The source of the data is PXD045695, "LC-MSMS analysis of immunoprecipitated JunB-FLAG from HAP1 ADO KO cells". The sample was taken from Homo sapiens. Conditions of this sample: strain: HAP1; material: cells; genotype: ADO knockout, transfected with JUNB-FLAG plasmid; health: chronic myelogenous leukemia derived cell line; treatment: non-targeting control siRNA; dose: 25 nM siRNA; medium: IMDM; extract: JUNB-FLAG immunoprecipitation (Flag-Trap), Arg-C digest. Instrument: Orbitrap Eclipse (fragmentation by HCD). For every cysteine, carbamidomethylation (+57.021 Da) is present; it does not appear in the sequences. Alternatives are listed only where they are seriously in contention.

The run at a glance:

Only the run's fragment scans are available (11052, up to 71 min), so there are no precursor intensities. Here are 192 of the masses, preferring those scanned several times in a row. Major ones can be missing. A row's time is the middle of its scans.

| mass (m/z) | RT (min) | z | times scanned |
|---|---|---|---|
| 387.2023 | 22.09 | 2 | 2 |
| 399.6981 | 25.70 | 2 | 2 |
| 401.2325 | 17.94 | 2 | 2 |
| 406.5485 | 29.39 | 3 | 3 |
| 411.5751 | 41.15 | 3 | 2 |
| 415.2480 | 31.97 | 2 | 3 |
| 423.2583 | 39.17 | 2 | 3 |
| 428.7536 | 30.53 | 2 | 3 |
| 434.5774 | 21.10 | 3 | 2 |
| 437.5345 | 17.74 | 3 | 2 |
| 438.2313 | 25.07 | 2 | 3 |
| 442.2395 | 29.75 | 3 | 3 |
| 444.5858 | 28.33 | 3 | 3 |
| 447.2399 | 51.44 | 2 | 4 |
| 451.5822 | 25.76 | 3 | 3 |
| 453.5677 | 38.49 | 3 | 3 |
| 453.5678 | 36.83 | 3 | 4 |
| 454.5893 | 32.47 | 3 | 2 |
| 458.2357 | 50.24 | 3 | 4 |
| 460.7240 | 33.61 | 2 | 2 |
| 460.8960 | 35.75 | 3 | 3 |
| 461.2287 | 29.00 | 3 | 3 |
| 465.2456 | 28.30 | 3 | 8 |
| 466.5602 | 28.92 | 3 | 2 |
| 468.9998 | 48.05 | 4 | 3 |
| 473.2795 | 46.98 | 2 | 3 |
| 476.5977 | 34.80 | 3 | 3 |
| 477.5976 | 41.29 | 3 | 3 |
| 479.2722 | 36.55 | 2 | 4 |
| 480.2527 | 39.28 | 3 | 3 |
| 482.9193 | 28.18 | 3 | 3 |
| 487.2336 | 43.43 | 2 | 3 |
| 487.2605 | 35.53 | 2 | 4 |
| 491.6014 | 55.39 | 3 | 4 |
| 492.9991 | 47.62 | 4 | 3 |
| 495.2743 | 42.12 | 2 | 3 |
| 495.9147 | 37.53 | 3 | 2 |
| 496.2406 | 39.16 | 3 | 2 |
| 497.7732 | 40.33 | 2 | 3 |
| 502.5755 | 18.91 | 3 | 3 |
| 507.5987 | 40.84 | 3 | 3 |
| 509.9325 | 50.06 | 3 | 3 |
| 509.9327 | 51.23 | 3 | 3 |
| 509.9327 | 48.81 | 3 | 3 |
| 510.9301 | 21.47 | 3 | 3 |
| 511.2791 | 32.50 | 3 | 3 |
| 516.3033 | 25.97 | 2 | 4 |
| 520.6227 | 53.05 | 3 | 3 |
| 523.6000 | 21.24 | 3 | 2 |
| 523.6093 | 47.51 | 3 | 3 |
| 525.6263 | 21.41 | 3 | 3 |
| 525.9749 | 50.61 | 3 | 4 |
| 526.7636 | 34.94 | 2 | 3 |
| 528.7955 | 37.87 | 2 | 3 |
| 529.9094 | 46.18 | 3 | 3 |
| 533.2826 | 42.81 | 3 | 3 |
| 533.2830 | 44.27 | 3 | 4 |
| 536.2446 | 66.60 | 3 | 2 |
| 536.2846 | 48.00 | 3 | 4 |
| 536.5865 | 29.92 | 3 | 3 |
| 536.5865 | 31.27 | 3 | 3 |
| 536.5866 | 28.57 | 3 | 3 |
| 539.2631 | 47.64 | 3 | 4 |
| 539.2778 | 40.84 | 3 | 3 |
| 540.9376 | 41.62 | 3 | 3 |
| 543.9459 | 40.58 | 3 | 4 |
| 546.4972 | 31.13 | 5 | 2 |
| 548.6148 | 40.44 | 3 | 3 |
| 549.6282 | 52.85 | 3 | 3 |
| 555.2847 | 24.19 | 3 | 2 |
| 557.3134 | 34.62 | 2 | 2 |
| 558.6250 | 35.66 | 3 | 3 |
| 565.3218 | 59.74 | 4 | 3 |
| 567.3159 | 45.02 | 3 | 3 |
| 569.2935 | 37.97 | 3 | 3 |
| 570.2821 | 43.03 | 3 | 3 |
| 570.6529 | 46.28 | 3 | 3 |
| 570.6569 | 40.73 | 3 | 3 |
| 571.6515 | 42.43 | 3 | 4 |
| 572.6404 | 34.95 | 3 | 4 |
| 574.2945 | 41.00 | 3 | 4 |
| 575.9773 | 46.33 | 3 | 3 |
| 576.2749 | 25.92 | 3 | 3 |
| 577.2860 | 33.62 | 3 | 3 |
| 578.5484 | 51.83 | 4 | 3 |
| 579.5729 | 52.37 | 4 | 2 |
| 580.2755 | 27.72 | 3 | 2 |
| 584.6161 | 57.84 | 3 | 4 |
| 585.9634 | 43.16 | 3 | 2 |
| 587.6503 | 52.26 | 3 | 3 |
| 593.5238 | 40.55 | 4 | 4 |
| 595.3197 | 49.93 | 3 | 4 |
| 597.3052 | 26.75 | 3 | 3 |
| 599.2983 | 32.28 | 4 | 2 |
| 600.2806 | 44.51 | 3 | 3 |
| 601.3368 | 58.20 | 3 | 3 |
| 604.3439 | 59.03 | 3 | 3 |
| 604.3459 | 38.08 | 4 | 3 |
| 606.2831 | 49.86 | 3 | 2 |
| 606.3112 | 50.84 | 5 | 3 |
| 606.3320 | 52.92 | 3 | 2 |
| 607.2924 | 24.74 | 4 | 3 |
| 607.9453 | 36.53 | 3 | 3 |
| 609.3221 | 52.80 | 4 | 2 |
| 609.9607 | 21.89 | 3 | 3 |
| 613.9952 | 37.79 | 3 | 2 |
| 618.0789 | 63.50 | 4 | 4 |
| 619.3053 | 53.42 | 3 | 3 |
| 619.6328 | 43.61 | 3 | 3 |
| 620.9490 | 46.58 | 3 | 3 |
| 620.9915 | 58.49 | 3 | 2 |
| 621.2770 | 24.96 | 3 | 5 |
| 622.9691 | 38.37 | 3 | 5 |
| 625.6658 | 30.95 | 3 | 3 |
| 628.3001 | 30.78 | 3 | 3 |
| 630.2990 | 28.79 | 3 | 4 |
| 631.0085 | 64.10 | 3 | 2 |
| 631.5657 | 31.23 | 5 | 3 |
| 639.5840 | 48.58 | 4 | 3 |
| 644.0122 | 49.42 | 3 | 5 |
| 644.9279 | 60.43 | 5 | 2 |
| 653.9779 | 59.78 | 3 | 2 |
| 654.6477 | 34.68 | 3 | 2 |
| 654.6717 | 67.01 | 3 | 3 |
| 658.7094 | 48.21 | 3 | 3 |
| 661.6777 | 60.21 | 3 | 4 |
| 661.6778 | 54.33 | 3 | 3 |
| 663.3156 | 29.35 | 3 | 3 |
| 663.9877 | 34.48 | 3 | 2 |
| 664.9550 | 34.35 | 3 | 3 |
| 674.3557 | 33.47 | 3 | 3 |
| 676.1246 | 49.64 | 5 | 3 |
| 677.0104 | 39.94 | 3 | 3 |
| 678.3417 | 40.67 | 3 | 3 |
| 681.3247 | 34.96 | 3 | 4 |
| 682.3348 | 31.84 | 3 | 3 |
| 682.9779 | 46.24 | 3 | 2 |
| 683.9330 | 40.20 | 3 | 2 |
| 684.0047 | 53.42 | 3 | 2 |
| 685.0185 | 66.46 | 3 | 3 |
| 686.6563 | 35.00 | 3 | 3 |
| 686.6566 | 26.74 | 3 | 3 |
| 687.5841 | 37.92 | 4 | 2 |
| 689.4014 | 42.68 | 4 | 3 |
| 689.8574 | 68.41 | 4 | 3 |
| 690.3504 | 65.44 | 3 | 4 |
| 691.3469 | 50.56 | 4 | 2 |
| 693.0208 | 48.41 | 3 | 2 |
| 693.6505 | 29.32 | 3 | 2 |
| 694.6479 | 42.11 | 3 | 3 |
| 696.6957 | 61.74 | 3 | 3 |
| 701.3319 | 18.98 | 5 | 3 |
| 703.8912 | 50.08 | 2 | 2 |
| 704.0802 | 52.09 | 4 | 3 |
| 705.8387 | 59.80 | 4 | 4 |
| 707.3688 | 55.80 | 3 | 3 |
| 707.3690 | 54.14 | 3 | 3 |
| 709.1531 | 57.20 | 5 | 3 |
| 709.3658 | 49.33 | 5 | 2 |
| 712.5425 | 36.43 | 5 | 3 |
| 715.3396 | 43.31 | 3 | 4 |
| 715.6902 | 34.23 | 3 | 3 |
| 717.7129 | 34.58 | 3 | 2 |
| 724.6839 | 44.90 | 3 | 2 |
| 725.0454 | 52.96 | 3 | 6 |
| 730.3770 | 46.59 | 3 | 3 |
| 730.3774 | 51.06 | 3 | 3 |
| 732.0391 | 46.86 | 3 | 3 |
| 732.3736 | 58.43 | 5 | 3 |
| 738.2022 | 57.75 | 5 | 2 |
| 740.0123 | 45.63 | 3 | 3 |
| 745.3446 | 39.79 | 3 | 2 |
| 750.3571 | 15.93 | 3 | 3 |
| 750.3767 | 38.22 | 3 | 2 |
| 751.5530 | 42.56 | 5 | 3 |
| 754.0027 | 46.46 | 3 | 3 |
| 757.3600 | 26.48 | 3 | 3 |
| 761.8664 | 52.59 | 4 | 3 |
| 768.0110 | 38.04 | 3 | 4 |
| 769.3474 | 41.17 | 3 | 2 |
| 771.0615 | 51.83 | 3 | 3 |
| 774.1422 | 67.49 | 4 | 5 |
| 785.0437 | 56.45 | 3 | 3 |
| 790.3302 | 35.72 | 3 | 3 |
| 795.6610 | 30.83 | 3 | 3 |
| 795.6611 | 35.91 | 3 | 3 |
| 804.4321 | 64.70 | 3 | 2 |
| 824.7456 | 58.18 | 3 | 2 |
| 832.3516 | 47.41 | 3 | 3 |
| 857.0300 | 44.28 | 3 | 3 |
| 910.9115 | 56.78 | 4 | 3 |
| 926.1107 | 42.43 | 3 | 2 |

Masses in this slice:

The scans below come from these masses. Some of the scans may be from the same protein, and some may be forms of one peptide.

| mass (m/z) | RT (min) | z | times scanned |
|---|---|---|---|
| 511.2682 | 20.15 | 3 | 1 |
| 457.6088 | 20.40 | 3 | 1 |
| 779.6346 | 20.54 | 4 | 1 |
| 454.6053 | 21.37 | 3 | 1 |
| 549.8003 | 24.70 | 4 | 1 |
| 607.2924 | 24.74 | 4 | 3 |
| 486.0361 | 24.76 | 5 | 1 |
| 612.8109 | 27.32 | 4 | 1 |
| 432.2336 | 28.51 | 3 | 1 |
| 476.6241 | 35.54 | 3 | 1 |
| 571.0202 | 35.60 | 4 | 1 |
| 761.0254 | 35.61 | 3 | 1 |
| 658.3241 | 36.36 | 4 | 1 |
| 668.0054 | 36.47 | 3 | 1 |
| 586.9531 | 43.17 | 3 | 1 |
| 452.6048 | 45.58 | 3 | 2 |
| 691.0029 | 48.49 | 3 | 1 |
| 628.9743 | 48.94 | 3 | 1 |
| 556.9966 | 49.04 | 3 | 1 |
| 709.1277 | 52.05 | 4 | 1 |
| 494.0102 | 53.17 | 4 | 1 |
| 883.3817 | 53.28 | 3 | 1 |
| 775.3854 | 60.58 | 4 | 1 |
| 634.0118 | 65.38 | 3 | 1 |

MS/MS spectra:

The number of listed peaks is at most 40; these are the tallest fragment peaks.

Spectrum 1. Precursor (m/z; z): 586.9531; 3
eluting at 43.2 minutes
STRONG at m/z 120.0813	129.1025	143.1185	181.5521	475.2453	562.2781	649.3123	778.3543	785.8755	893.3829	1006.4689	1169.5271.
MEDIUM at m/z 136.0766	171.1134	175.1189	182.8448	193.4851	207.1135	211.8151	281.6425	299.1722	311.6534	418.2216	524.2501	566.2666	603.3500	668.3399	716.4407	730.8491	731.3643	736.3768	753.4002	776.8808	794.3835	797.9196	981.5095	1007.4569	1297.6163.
Ion assignments: y1 +R at 175.1189, y3 +GW at 418.2216, y4 +G at 475.2453, y5 +S at 562.2781, y5 2+ at 281.6425, y6 +S at 649.3123, y7 +E at 778.3543, y8 +D at 893.3829, y9 +L at 1006.4689, y10 +Y at 1169.5271, y11 +K at 1297.6163, y12 2+ +Y at 730.8491, b2 +GL at 171.1134, b3 +Q at 299.1722, b6 +YKY at 753.4002, b8 +LD at 981.5095, y13-H2O 2+ at 785.8755, b6-NH3 at 736.3768, a2 at 143.1185, Imm-Y at 136.0766
Match: GLQYKYLDESSGGWR
Estimated confidence: 99%

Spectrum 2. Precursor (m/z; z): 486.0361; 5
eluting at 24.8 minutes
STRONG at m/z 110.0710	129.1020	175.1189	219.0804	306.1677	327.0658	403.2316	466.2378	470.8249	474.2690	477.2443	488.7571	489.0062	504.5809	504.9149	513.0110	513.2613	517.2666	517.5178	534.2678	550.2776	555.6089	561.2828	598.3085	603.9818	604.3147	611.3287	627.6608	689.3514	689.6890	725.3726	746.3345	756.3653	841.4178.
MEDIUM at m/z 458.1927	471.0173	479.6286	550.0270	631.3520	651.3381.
Ion assignments: y1 +R at 175.1189, y3 +ID at 403.2316, y4 +A at 474.2690, y5 +H at 611.3287, y5 2+ at 306.1677, y6 +N at 725.3726, y8 2+ +EV at 477.2443, y9 2+ +N at 534.2678, y10 2+ +K at 598.3085, y12 3+ +SN at 466.2378, y13 2+ +D at 756.3653, y13 3+ at 504.5809, y15 2+ +GL at 841.4178, y15 3+ at 561.2828, y16 3+ +K at 603.9818, y17 3+ +A at 627.6608, y18 3+ +A at 651.3381, y19 3+ +N at 689.3514, Imm-H at 110.0710, y13 3+ isotope at 504.9149, y16 3+ isotope at 604.3147, y19 3+ isotope at 689.6890
Match: NDMNAAKGLDSNKNEVNHAIDR
Estimated confidence: 99%

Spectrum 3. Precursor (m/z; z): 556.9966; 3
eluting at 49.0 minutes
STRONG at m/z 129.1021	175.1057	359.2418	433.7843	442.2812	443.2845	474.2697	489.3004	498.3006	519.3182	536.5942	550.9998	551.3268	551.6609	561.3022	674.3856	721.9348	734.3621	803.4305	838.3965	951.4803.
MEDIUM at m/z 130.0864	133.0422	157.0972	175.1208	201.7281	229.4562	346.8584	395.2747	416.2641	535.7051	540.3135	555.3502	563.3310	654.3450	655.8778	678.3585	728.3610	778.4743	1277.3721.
Ion assignments: y1 +R at 175.1208, y3 +LA at 359.2418, y4 +D at 474.2697, y5 +S at 561.3022, y6 +L at 674.3856, y7 +E at 803.4305, y12 2+ at 721.9348, y13 2+ +L at 778.4743, y13 3+ at 519.3182, b7 2+ at 433.7843, b11 2+ at 655.8778, b8-H2O 2+ at 489.3004, p-H2O 3+ at 550.9998, p-NH3 3+ at 551.3268, p-NH3 3+ isotope at 551.6609
Match: [+42.0106]-ALKRINKELSDLAR
Estimated confidence: 95%

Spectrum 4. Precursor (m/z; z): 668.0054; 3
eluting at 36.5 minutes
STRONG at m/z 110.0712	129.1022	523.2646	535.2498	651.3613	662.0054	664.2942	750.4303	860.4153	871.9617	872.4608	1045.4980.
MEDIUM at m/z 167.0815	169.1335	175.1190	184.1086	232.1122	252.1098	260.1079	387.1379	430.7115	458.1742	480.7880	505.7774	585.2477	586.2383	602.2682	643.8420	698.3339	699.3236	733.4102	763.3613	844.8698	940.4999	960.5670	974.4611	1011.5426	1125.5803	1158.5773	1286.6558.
Ion assignments: y1 +R at 175.1190, y5 at 535.2498, y6 +E at 664.2942, y7 +V at 763.3613, y8 +P at 860.4153, y8 2+ at 430.7115, y9 +N at 974.4611, y10 +A at 1045.4980, y11 +I at 1158.5773, y12 2+ +K at 643.8420, y17 2+ at 871.9617, b2 +QM at 260.1079, b4-NH3 at 387.1379, b5-NH3 at 458.1742, b6-H2O at 585.2477, b6-NH3 at 586.2383, b7-H2O at 698.3339, b7-NH3 at 699.3236, b9-NH3 at 940.4999, b10-NH3 at 1011.5426, b10-H2O 2+ at 505.7774, b11-NH3 at 1125.5803, a2 at 232.1122, p-H2O 3+ at 662.0054, y17 2+ isotope at 872.4608
Match: QMSGAQIKIANPVEGSTDR
Estimated confidence: 99%

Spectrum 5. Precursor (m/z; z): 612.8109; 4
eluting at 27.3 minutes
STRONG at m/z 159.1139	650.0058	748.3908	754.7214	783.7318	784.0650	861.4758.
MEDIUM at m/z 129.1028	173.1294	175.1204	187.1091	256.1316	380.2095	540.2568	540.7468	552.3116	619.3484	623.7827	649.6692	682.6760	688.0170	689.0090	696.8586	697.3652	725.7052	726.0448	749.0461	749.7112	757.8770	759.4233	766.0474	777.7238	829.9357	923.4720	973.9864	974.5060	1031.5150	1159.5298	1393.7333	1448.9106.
Ion assignments: y1 +R at 175.1204, y5 at 619.3484, y6 +E at 748.3908, y7 +L at 861.4758, y9 2+ +NK at 552.3116, y12 2+ +SSD at 696.8586, y16 2+ at 923.4720, y17 3+ +T at 649.6692, y18 2+ +D at 1031.5150, y18 3+ at 688.0170, y19 3+ +L at 725.7052, y20 3+ +S at 754.7214, y21 3+ +S at 783.7318, b2 +VS at 187.1091, b3-H2O at 256.1316, a2 at 159.1139, y17 3+ isotope at 650.0058, y12 2+ isotope at 697.3652, y19 3+ isotope at 726.0448, y21 3+ isotope at 784.0650
Match: VSSLDTSTHKSSDNKLEETLTR
Estimated confidence: 99%

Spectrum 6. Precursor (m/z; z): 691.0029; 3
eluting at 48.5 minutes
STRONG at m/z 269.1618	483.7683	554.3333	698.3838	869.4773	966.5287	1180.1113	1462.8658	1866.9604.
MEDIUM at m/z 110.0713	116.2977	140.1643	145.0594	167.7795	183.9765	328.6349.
Ion assignments: y2 +HL at 269.1618, y5 +TAI at 554.3333, y8 +TDV at 869.4773, y9 +P at 966.5287, y9 2+ at 483.7683, b2 +GS at 145.0594, Imm-H at 110.0713
Match: GSSSQGPSQTSTPTDVTAIHL
Estimated confidence: 90%

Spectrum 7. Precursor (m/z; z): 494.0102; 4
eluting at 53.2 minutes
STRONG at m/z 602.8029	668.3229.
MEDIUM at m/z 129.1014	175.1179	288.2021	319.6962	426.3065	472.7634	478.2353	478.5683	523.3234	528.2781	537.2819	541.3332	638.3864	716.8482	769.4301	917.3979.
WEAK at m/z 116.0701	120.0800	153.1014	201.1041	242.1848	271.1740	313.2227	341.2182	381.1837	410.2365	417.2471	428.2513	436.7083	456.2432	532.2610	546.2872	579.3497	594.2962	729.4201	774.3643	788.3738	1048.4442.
Ion assignments: y1 +R at 175.1179, y2 +L at 288.2021, y3 +E at 417.2471, y4 +E at 546.2872, y7 2+ +REI at 472.7634, y8 2+ +E at 537.2819, y9 2+ +M at 602.8029, y10 2+ +M at 668.3229, y11 2+ +P at 716.8482, y11 3+ at 478.2353, y12 2+ +D at 774.3643, b2 +LK at 242.1848, b3 +A at 313.2227, b4 +L at 426.3065, b5 +D at 541.3332, b5 2+ at 271.1740, b6 +P at 638.3864, b6 2+ at 319.6962, b7 +M at 769.4301, y4-H2O at 528.2781, b5-H2O at 523.3234, int(KALD) at 428.2513, y11 3+ isotope at 478.5683
Match: LKALDPMMEREIEELR
Estimated confidence: 99%

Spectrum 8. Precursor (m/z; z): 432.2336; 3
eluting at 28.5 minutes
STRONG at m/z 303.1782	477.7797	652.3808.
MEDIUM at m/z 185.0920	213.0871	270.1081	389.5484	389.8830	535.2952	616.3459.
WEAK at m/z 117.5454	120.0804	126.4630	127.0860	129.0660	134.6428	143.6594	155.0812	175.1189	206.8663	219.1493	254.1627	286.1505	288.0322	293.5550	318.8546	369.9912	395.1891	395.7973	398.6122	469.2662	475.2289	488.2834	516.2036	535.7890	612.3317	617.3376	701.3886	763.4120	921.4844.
Ion assignments: y1 +R at 175.1189, y2 +Q at 303.1782, y4 +GD at 475.2289, y6 +LL at 701.3886, y8 2+ +PR at 477.7797, y9 2+ +D at 535.2952, y10 3+ +P at 389.5484, y11 2+ +G at 612.3317, b2 +AG at 129.0660, y2-NH3 at 286.1505, y8-NH3 2+ at 469.2662, int(GP-CO) at 127.0860, int(GP) at 155.0812, int(PD-CO) at 185.0920, int(PD) at 213.0871, int(PR) at 254.1627, int(GPD) at 270.1081, int(PRLLGD) at 652.3808, y10 3+ isotope at 389.8830
Match: AGPDPRLLGDQR
Estimated confidence: 99%

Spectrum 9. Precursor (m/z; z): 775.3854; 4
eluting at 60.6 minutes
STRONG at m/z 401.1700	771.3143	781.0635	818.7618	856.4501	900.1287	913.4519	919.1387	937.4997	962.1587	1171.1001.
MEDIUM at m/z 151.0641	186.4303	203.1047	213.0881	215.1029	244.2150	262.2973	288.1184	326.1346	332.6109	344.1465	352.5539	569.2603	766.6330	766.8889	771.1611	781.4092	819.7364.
Ion assignments: y4 at 569.2603, y6 +SD at 771.3143, y16 2+ at 937.4997, y20 2+ at 1171.1001, y20 3+ at 781.0635, y21 3+ +L at 818.7618, y22 3+ +I at 856.4501, y23 3+ +M at 900.1287, y24 3+ +G at 919.1387, y25 3+ +E at 962.1587, b2 +[+42.0106]-AT at 215.1029, b3 +E at 344.1465, b4 +G at 401.1700, b3-H2O at 326.1346
Match: [+42.0106]-ATEGMILTNHDHQIRVGVLTVSDSCFR
Estimated confidence: 90%

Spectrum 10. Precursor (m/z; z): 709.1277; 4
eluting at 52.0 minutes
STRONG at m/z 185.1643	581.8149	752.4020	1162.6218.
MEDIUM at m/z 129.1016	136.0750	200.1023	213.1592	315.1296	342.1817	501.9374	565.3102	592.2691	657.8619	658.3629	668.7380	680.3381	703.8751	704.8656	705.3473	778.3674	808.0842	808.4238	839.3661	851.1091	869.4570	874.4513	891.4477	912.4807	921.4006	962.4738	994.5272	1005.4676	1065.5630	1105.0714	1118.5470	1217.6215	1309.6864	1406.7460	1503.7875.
Ion assignments: y5 at 565.3102, y6 +D at 680.3381, y7 +K at 808.4238, y9 +SV at 994.5272, y10 +A at 1065.5630, y11 +P at 1162.6218, y11 2+ at 581.8149, y12 +F at 1309.6864, y13 +P at 1406.7460, y13 2+ at 703.8751, y14 +P at 1503.7875, y14 2+ at 752.4020, y14 3+ at 501.9374, y22 3+ at 808.0842, y24 3+ +AQ at 874.4513, b2 +VL at 213.1592, b11 at 1217.6215, a2 at 185.1643, p-NH3 4+ at 704.8656, int(AQ) at 200.1023, int(AQD) at 315.1296, int(PPF) at 342.1817, Imm-Y at 136.0750
Match: VLAQDVYAKDNLPPFPASVKDGYAVR
Estimated confidence: 90%

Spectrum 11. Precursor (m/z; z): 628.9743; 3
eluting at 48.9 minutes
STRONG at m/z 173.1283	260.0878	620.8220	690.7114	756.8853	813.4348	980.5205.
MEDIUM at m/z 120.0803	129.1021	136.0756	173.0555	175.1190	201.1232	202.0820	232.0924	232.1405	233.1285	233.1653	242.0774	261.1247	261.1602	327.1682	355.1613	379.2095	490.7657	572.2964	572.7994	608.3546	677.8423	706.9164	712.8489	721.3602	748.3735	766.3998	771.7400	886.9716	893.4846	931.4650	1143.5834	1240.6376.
Ion assignments: y1 +R at 175.1190, y2 +G at 232.1405, y3 +F at 379.2095, y5 +TK at 608.3546, y8 +GDL at 893.4846, y9 +S at 980.5205, y9 2+ at 490.7657, y10 +Y at 1143.5834, y10 2+ at 572.2964, y11 +P at 1240.6376, y11 2+ at 620.8220, y12 2+ +N at 677.8423, y13 2+ +S at 721.3602, y14 2+ +A at 756.8853, b2 +DG at 173.0555, b3 +S at 260.0878, y13-NH3 2+ at 712.8489, y14-NH3 2+ at 748.3735, b3-H2O at 242.0774, b4-H2O at 355.1613, a3 at 232.0924, int(SL-CO) at 173.1283, int(SL) at 201.1232, int(SN) at 202.0820, int(PY-CO) at 233.1285, int(PY) at 261.1247, Imm-F at 120.0803, Imm-Y at 136.0756, y10 2+ isotope at 572.7994
Match: DGSLASNPYSGDLTKFGR
Estimated confidence: 99%

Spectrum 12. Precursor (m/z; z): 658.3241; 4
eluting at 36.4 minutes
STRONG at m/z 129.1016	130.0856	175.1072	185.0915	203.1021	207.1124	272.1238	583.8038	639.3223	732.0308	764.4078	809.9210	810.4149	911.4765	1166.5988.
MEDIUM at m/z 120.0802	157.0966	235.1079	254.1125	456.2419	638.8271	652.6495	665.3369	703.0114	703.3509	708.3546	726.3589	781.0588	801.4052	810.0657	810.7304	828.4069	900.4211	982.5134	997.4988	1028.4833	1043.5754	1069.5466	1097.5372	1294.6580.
Ion assignments: y7 at 764.4078, y8 +F at 911.4765, y8 2+ at 456.2419, y9 +A at 982.5134, y10 +S at 1069.5466, y11 +P at 1166.5988, y11 2+ at 583.8038, y12 +Q at 1294.6580, y15 2+ +PVQ at 809.9210, y18 2+ +SCK at 997.4988, y18 3+ at 665.3369, y19 3+ +E at 708.3546, y20 2+ +A at 1097.5372, y20 3+ at 732.0308, y21 3+ +F at 781.0588, y22 3+ +S at 810.0657, b2 +TT at 203.1021, y12-H2O 2+ at 638.8271, y12-NH3 2+ at 639.3223, y13-NH3 2+ at 703.3509, y15-NH3 2+ at 801.4052, b2-H2O at 185.0915, b3-H2O at 272.1238, a2 at 175.1072, int(SF-CO) at 207.1124, int(SF) at 235.1079, Imm-F at 120.0802
Match: TTSFAESCKPVQQPSAFGSMKVSR
Estimated confidence: 99%

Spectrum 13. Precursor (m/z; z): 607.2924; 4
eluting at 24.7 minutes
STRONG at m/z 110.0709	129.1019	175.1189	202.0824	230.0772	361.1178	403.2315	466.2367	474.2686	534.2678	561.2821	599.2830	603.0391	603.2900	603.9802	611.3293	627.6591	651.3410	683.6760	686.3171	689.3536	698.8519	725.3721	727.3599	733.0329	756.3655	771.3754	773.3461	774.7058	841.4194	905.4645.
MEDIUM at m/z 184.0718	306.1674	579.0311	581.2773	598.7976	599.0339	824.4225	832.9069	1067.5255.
The same neutral mass as scan 2, in a different charge state and at about the same time. Shared peaks include scan 2's y12 3+, y13 2+, y15 2+, y15 3+, y16 3+, y17 3+, y18 3+ and y19 3+.
Ion assignments: y1 +R at 175.1189, y3 +ID at 403.2315, y4 +A at 474.2686, y5 +H at 611.3293, y5 2+ at 306.1674, y6 +N at 725.3721, y9 +NEV at 1067.5255, y9 2+ at 534.2678, y12 2+ +SNK at 698.8519, y12 3+ at 466.2367, y13 2+ +D at 756.3655, y15 2+ +GL at 841.4194, y15 3+ at 561.2821, y16 2+ +K at 905.4645, y16 3+ at 603.9802, y17 3+ +A at 627.6591, y18 3+ +A at 651.3410, y19 3+ +N at 689.3536, y20 3+ +M at 733.0329, y21 3+ +D at 771.3754, b2 +ND at 230.0772, b3 +M at 361.1178, y15-NH3 2+ at 832.9069, a2 at 202.0824, p-NH3 4+ at 603.0391, Imm-H at 110.0709, p-NH3 4+ isotope at 603.2900
Match: NDMNAAKGLDSNKNEVNHAIDR
Estimated confidence: 99%

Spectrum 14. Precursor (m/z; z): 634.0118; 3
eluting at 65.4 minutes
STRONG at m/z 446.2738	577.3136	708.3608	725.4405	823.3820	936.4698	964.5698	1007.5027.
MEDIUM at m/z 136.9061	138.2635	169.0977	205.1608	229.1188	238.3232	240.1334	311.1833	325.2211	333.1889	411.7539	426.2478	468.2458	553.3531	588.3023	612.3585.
Ion assignments: y3 +TGR at 333.1889, y4 +L at 446.2738, y5 +M at 577.3136, y6 +M at 708.3608, y7 +D at 823.3820, y8 +L at 936.4698, y9 +A at 1007.5027, y11 2+ +PA at 588.3023, b7 at 725.4405, b8 2+ +P at 411.7539, b10 +AA at 964.5698, int(PA) at 169.0977, int(LD) at 229.1188, int(PAA) at 240.1334, int(PAALD) at 468.2458, int(PKMVGV) at 612.3585
Match: LPKMVGVPAALDMMLTGR
Estimated confidence: 99%

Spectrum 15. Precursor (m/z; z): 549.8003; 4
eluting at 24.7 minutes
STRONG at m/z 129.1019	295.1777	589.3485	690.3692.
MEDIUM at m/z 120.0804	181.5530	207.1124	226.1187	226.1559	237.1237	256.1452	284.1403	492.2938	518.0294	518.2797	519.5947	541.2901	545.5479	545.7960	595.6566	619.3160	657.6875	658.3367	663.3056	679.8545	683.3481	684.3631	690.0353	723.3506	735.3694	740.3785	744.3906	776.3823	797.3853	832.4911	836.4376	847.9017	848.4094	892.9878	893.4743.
Ion assignments: y4 at 492.2938, y5 +P at 589.3485, y5 2+ at 295.1777, y12 2+ at 679.8545, y15 2+ +GKQ at 836.4376, y16 2+ +L at 892.9878, y16 3+ at 595.6566, y17 3+ +W at 657.6875, y18 3+ +P at 690.0353, b2 +KP at 226.1559, b12 2+ at 683.3481, b13 2+ +N at 740.3785, y13-NH3 2+ at 735.3694, p-NH3 4+ at 545.5479, int(PW-CO) at 256.1452, int(PW) at 284.1403, Imm-F at 120.0804, p-NH3 4+ isotope at 545.7960, y18 3+ isotope at 690.3692
Match: KPWLGKQGNNNQNKPGFLR
Estimated confidence: 99%

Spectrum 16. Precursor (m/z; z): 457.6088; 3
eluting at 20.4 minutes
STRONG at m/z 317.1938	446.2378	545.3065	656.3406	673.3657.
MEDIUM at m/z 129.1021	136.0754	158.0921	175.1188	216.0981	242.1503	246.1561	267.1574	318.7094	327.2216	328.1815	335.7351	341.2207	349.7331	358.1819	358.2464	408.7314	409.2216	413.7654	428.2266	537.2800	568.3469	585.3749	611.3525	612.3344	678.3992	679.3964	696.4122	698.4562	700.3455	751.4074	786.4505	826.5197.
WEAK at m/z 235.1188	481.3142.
Ion assignments: y1 +R at 175.1188, y2 +A at 246.1561, y3 +A at 317.1938, y4 +E at 446.2378, y5 +V at 545.3065, y6 +Q at 673.3657, y7 +L at 786.4505, b2 2+ +KK at 129.1021, b5 +LSQ at 585.3749, b6 +L at 698.4562, b6 2+ at 349.7331, b7 +Q at 826.5197, b7 2+ at 413.7654, y1-NH3 at 158.0921, y4-H2O at 428.2266, y6-NH3 at 656.3406, y6-H2O 2+ at 328.1815, b5-NH3 at 568.3469, b6-NH3 2+ at 341.2207, int(SQ) at 216.0981, int(QL) at 242.1503
Match: KKLSQLQVEAAR
Estimated confidence: 99%

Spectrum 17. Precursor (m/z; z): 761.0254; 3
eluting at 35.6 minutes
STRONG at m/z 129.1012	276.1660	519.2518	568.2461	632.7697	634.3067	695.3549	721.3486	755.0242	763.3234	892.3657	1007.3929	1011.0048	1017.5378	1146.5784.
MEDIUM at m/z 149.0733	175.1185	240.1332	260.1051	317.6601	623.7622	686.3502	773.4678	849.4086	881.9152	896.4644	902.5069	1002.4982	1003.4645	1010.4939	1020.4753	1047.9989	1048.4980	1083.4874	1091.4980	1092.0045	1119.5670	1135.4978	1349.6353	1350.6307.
Ion assignments: y1 +R at 175.1185, y2 +T at 276.1660, y4 +NE at 519.2518, y6 +ED at 763.3234, y7 +E at 892.3657, y8 +D at 1007.3929, y9 +K at 1135.4978, y9 2+ at 568.2461, y10 2+ +E at 632.7697, y18 2+ at 1091.4980, b7 at 773.4678, b8 +E at 902.5069, b9 +D at 1017.5378, b10 +E at 1146.5784, b12 2+ +KD at 695.3549, b15 2+ +EED at 881.9152, b17 2+ +NE at 1003.4645, y10-H2O 2+ at 623.7622, b3-H2O at 240.1332, b12-H2O 2+ at 686.3502, p-H2O 3+ at 755.0242, y18 2+ isotope at 1092.0045
Match: VSAIRFVEDEKDEEDNETR
Estimated confidence: 99%
Looks chimeric with: MQNDSILKSELGNQSPSTSSR (3+, m/z 760.37): b2 at 260.1051, y7 at 721.3486, y8 at 849.4086, y10 at 1020.4753, y13 at 1349.6353

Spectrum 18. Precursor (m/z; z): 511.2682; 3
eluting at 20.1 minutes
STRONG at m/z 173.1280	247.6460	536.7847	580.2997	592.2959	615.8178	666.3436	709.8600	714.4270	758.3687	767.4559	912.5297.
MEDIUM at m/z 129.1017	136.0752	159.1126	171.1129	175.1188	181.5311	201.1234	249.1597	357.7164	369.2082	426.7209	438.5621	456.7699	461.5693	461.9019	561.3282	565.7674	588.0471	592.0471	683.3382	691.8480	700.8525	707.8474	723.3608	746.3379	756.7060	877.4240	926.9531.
Ion assignments: y1 +R at 175.1188, y6 at 714.4270, y6 2+ at 357.7164, y8 +PT at 912.5297, y8 2+ at 456.7699, y9 2+ +C at 536.7847, y10 2+ +S at 580.2997, y11 2+ +A at 615.8178, y12 2+ +T at 666.3436, y13 2+ +S at 709.8600, b2 +LS at 201.1234, y13-H2O 2+ at 700.8525, a2 at 173.1280
Match: LSTASCPTPKVQSR
Estimated confidence: 99%

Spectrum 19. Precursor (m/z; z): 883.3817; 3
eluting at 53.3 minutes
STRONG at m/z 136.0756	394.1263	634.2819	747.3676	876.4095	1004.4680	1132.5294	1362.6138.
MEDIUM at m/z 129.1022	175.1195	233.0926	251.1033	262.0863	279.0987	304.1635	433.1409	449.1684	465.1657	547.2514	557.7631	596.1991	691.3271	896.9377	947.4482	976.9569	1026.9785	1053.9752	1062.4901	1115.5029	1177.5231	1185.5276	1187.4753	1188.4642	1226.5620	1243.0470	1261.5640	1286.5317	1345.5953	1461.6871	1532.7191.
Ion assignments: y1 +R at 175.1195, y2 +E at 304.1635, y4 +NE at 547.2514, y5 +S at 634.2819, y6 +L at 747.3676, y7 +E at 876.4095, y8 +A at 947.4482, y9 +G at 1004.4680, y10 +Q at 1132.5294, y11 +E at 1261.5640, y12 +T at 1362.6138, y13 +V at 1461.6871, y14 +A at 1532.7191, y18 2+ at 1026.9785, y19 2+ +A at 1062.4901, y21 2+ +DM at 1185.5276, y22 2+ +D at 1243.0470, b2 +YD at 279.0987, b3 +D at 394.1263, b5 +MA at 596.1991, b11 at 1286.5317, y10-NH3 at 1115.5029, y10-H2O 2+ at 557.7631, y12-NH3 at 1345.5953, y19-NH3 2+ at 1053.9752, a2 at 251.1033, int(TC) at 262.0863, int(DDMA) at 433.1409, Imm-Y at 136.0756
Match: YDDMATCMKAVTEQGAELSNEER
Estimated confidence: 99%

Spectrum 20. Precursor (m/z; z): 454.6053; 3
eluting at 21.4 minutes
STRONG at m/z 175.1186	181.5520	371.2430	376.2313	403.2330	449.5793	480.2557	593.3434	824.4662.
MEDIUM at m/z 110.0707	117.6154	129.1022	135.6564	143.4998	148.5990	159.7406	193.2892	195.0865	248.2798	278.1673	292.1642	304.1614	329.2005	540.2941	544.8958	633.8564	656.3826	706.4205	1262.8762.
Ion assignments: y1 +R at 175.1186, y4 +ASF at 480.2557, y5 +L at 593.3434, y6 +I at 706.4205, b5 at 656.3826, b6-H2O 2+ at 376.2313
Match: KRENKILASFR
Estimated confidence: 90%

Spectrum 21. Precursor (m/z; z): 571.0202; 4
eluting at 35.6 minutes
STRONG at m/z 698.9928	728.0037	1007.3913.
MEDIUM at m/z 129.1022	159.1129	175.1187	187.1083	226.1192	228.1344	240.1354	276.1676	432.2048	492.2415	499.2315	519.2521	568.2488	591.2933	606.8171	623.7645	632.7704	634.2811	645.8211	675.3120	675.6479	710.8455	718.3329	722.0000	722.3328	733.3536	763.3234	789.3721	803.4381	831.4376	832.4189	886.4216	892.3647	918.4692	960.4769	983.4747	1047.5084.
Same neutral mass as scan 17, in a different charge state and at about the same time. The peaks in common include that scan's y1, y2, y4, y6, y7, y8, y9 2+ and y10 2+.
Ion assignments: y1 +R at 175.1187, y2 +T at 276.1676, y4 +NE at 519.2521, y5 +D at 634.2811, y6 +E at 763.3234, y7 +E at 892.3647, y8 +D at 1007.3913, y9 2+ +K at 568.2488, y10 2+ +E at 632.7704, y16 3+ at 675.3120, y17 3+ +A at 698.9928, y18 3+ +S at 728.0037, b2 +VS at 187.1083, y10-H2O 2+ at 623.7645, b3-H2O at 240.1354, a2 at 159.1129, y16 3+ isotope at 675.6479
Match: VSAIRFVEDEKDEEDNETR
Estimated confidence: 99%
Looks chimeric with: VQPQWSPPAGTQPCR (3+, m/z 570.28): b2 at 228.1344, y3 at 432.2048, y6 at 718.3329, y7 at 789.3721, y8 at 886.4216, y9 at 983.4747

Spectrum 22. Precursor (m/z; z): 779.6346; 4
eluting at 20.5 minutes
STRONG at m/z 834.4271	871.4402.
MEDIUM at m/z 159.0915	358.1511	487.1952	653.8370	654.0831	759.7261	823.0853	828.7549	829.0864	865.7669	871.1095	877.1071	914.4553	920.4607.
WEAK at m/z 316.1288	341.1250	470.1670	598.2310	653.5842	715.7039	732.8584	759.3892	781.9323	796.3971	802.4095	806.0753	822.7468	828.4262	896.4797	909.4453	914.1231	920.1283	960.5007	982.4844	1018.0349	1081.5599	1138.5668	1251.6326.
Ion assignments: y13 2+ at 781.9323, y15 2+ +TQ at 896.4797, y16 2+ +Q at 960.5007, y18 2+ +QN at 1081.5599, y19 2+ +N at 1138.5668, y19 3+ at 759.3892, y21 3+ +PQ at 834.4271, y22 3+ +Q at 877.1071, y23 3+ +E at 920.1283, b3 +GNW at 358.1511, b4 +E at 487.1952, b3-NH3 at 341.1250, b4-NH3 at 470.1670, b5-NH3 at 598.2310, int(WE) at 316.1288, Imm-W at 159.0915, y19 3+ isotope at 759.7261, y23 3+ isotope at 920.4607
Match: GNWEQPQNQNQTQHKQRPQATAEQIR
Estimated confidence: 90%

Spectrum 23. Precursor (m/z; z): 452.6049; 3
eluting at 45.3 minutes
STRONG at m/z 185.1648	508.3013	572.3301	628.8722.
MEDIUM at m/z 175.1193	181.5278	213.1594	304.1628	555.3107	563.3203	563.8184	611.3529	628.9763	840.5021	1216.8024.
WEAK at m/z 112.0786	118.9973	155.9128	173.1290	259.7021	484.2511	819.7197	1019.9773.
Ion assignments: y1 +R at 175.1193, y2 +E at 304.1628, y8 2+ at 508.3013, y9 2+ +Q at 572.3301, y10 2+ +L at 628.8722, b2 +VL at 213.1594, y9-H2O 2+ at 563.3203, y9-NH3 2+ at 563.8184, a2 at 185.1648
Match: VLQSLLRLEER
Estimated confidence: 99%

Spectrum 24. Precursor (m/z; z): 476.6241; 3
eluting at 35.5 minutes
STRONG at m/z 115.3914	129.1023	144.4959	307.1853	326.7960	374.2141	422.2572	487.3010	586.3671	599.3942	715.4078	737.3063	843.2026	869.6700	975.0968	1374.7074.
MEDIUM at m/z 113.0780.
Ion assignments: y3 +QAR at 374.2141, y4 +L at 487.3010, y5 +V at 586.3671, y6 +E at 715.4078, y7 2+ +K at 422.2572, y10 2+ +KLL at 599.3942
Match: TEKLLKEVLQAR
Estimated confidence: 99%

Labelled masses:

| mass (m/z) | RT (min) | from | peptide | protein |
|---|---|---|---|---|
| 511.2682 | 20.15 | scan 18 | LSTASCPTPKVQSR | GPHN |
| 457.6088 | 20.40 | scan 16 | KKLSQLQVEAAR | RBM27 |
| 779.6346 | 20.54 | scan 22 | GNWEQPQNQNQTQHKQRPQATAEQIR | UBAP2L |
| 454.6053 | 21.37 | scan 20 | KRENKILASFR | NKAP |
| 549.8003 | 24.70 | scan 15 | KPWLGKQGNNNQNKPGFLR | RBM27 |
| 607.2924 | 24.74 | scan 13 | NDMNAAKGLDSNKNEVNHAIDR | LRRC1 |
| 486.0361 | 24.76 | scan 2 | NDMNAAKGLDSNKNEVNHAIDR | LRRC1 |
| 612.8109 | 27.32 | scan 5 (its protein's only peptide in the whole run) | VSSLDTSTHKSSDNKLEETLTR | DDX50 (rests on one peptide) |
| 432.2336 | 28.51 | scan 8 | AGPDPRLLGDQR | CCND3 |
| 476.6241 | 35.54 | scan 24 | TEKLLKEVLQAR | LENG8 |
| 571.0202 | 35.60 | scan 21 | VSAIRFVEDEKDEEDNETR | LRRC1 |
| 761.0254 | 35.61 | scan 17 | VSAIRFVEDEKDEEDNETR | LRRC1 |
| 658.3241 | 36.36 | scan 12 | TTSFAESCKPVQQPSAFGSMKVSR | GSK3B |
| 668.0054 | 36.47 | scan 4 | QMSGAQIKIANPVEGSTDR | PCBP2 |
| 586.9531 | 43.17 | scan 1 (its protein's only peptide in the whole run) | GLQYKYLDESSGGWR | DNASE2 (rests on one peptide) |
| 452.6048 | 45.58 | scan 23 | VLQSLLRLEER | CCND3 |
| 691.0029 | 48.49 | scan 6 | GSSSQGPSQTSTPTDVTAIHL | CCND3 |
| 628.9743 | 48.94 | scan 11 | DGSLASNPYSGDLTKFGR | UBAP2L |
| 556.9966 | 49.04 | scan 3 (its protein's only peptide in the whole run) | [+42.0106]-ALKRINKELSDLAR | UBE2D3 (rests on one peptide) |
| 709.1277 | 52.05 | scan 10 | VLAQDVYAKDNLPPFPASVKDGYAVR | GPHN |
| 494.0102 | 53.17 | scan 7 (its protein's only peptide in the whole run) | LKALDPMMEREIEELR | STK3 (rests on one peptide) |
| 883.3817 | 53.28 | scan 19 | YDDMATCMKAVTEQGAELSNEER | YWHAQ |
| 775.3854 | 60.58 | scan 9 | [+42.0106]-ATEGMILTNHDHQIRVGVLTVSDSCFR | GPHN |
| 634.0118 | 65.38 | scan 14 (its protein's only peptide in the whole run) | LPKMVGVPAALDMMLTGR | HADHA (rests on one peptide) |

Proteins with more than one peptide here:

- Scans 2, 13, 17 and 21: 2 peptides of Leucine-rich repeat-containing protein 1 (LRRC1, Q9BTT6). These scans cover residues 455-473 and 498-519 of its 524 residues.
- Scans 6, 8 and 23: 3 peptides of G1/S-specific cyclin-D3 (CCND3, P30281). These scans cover residues 15-37 and 272-292 of its 292 residues.
- Scans 9, 10 and 18: 3 peptides of Gephyrin (GPHN, Q9NQX3). These scans cover residues 2-28, 279-292 and 354-379 of its 736 residues.
- Scans 11 and 22: 2 peptides of Ubiquitin-associated protein 2-like (UBAP2L, Q14157). These scans cover residues 12-37 and 850-867 of its 1087 residues.
- Scans 15 and 16: 2 peptides of RNA-binding protein 27 (RBM27, Q9P2N5). These scans cover residues 575-593 and 924-935 of its 1060 residues.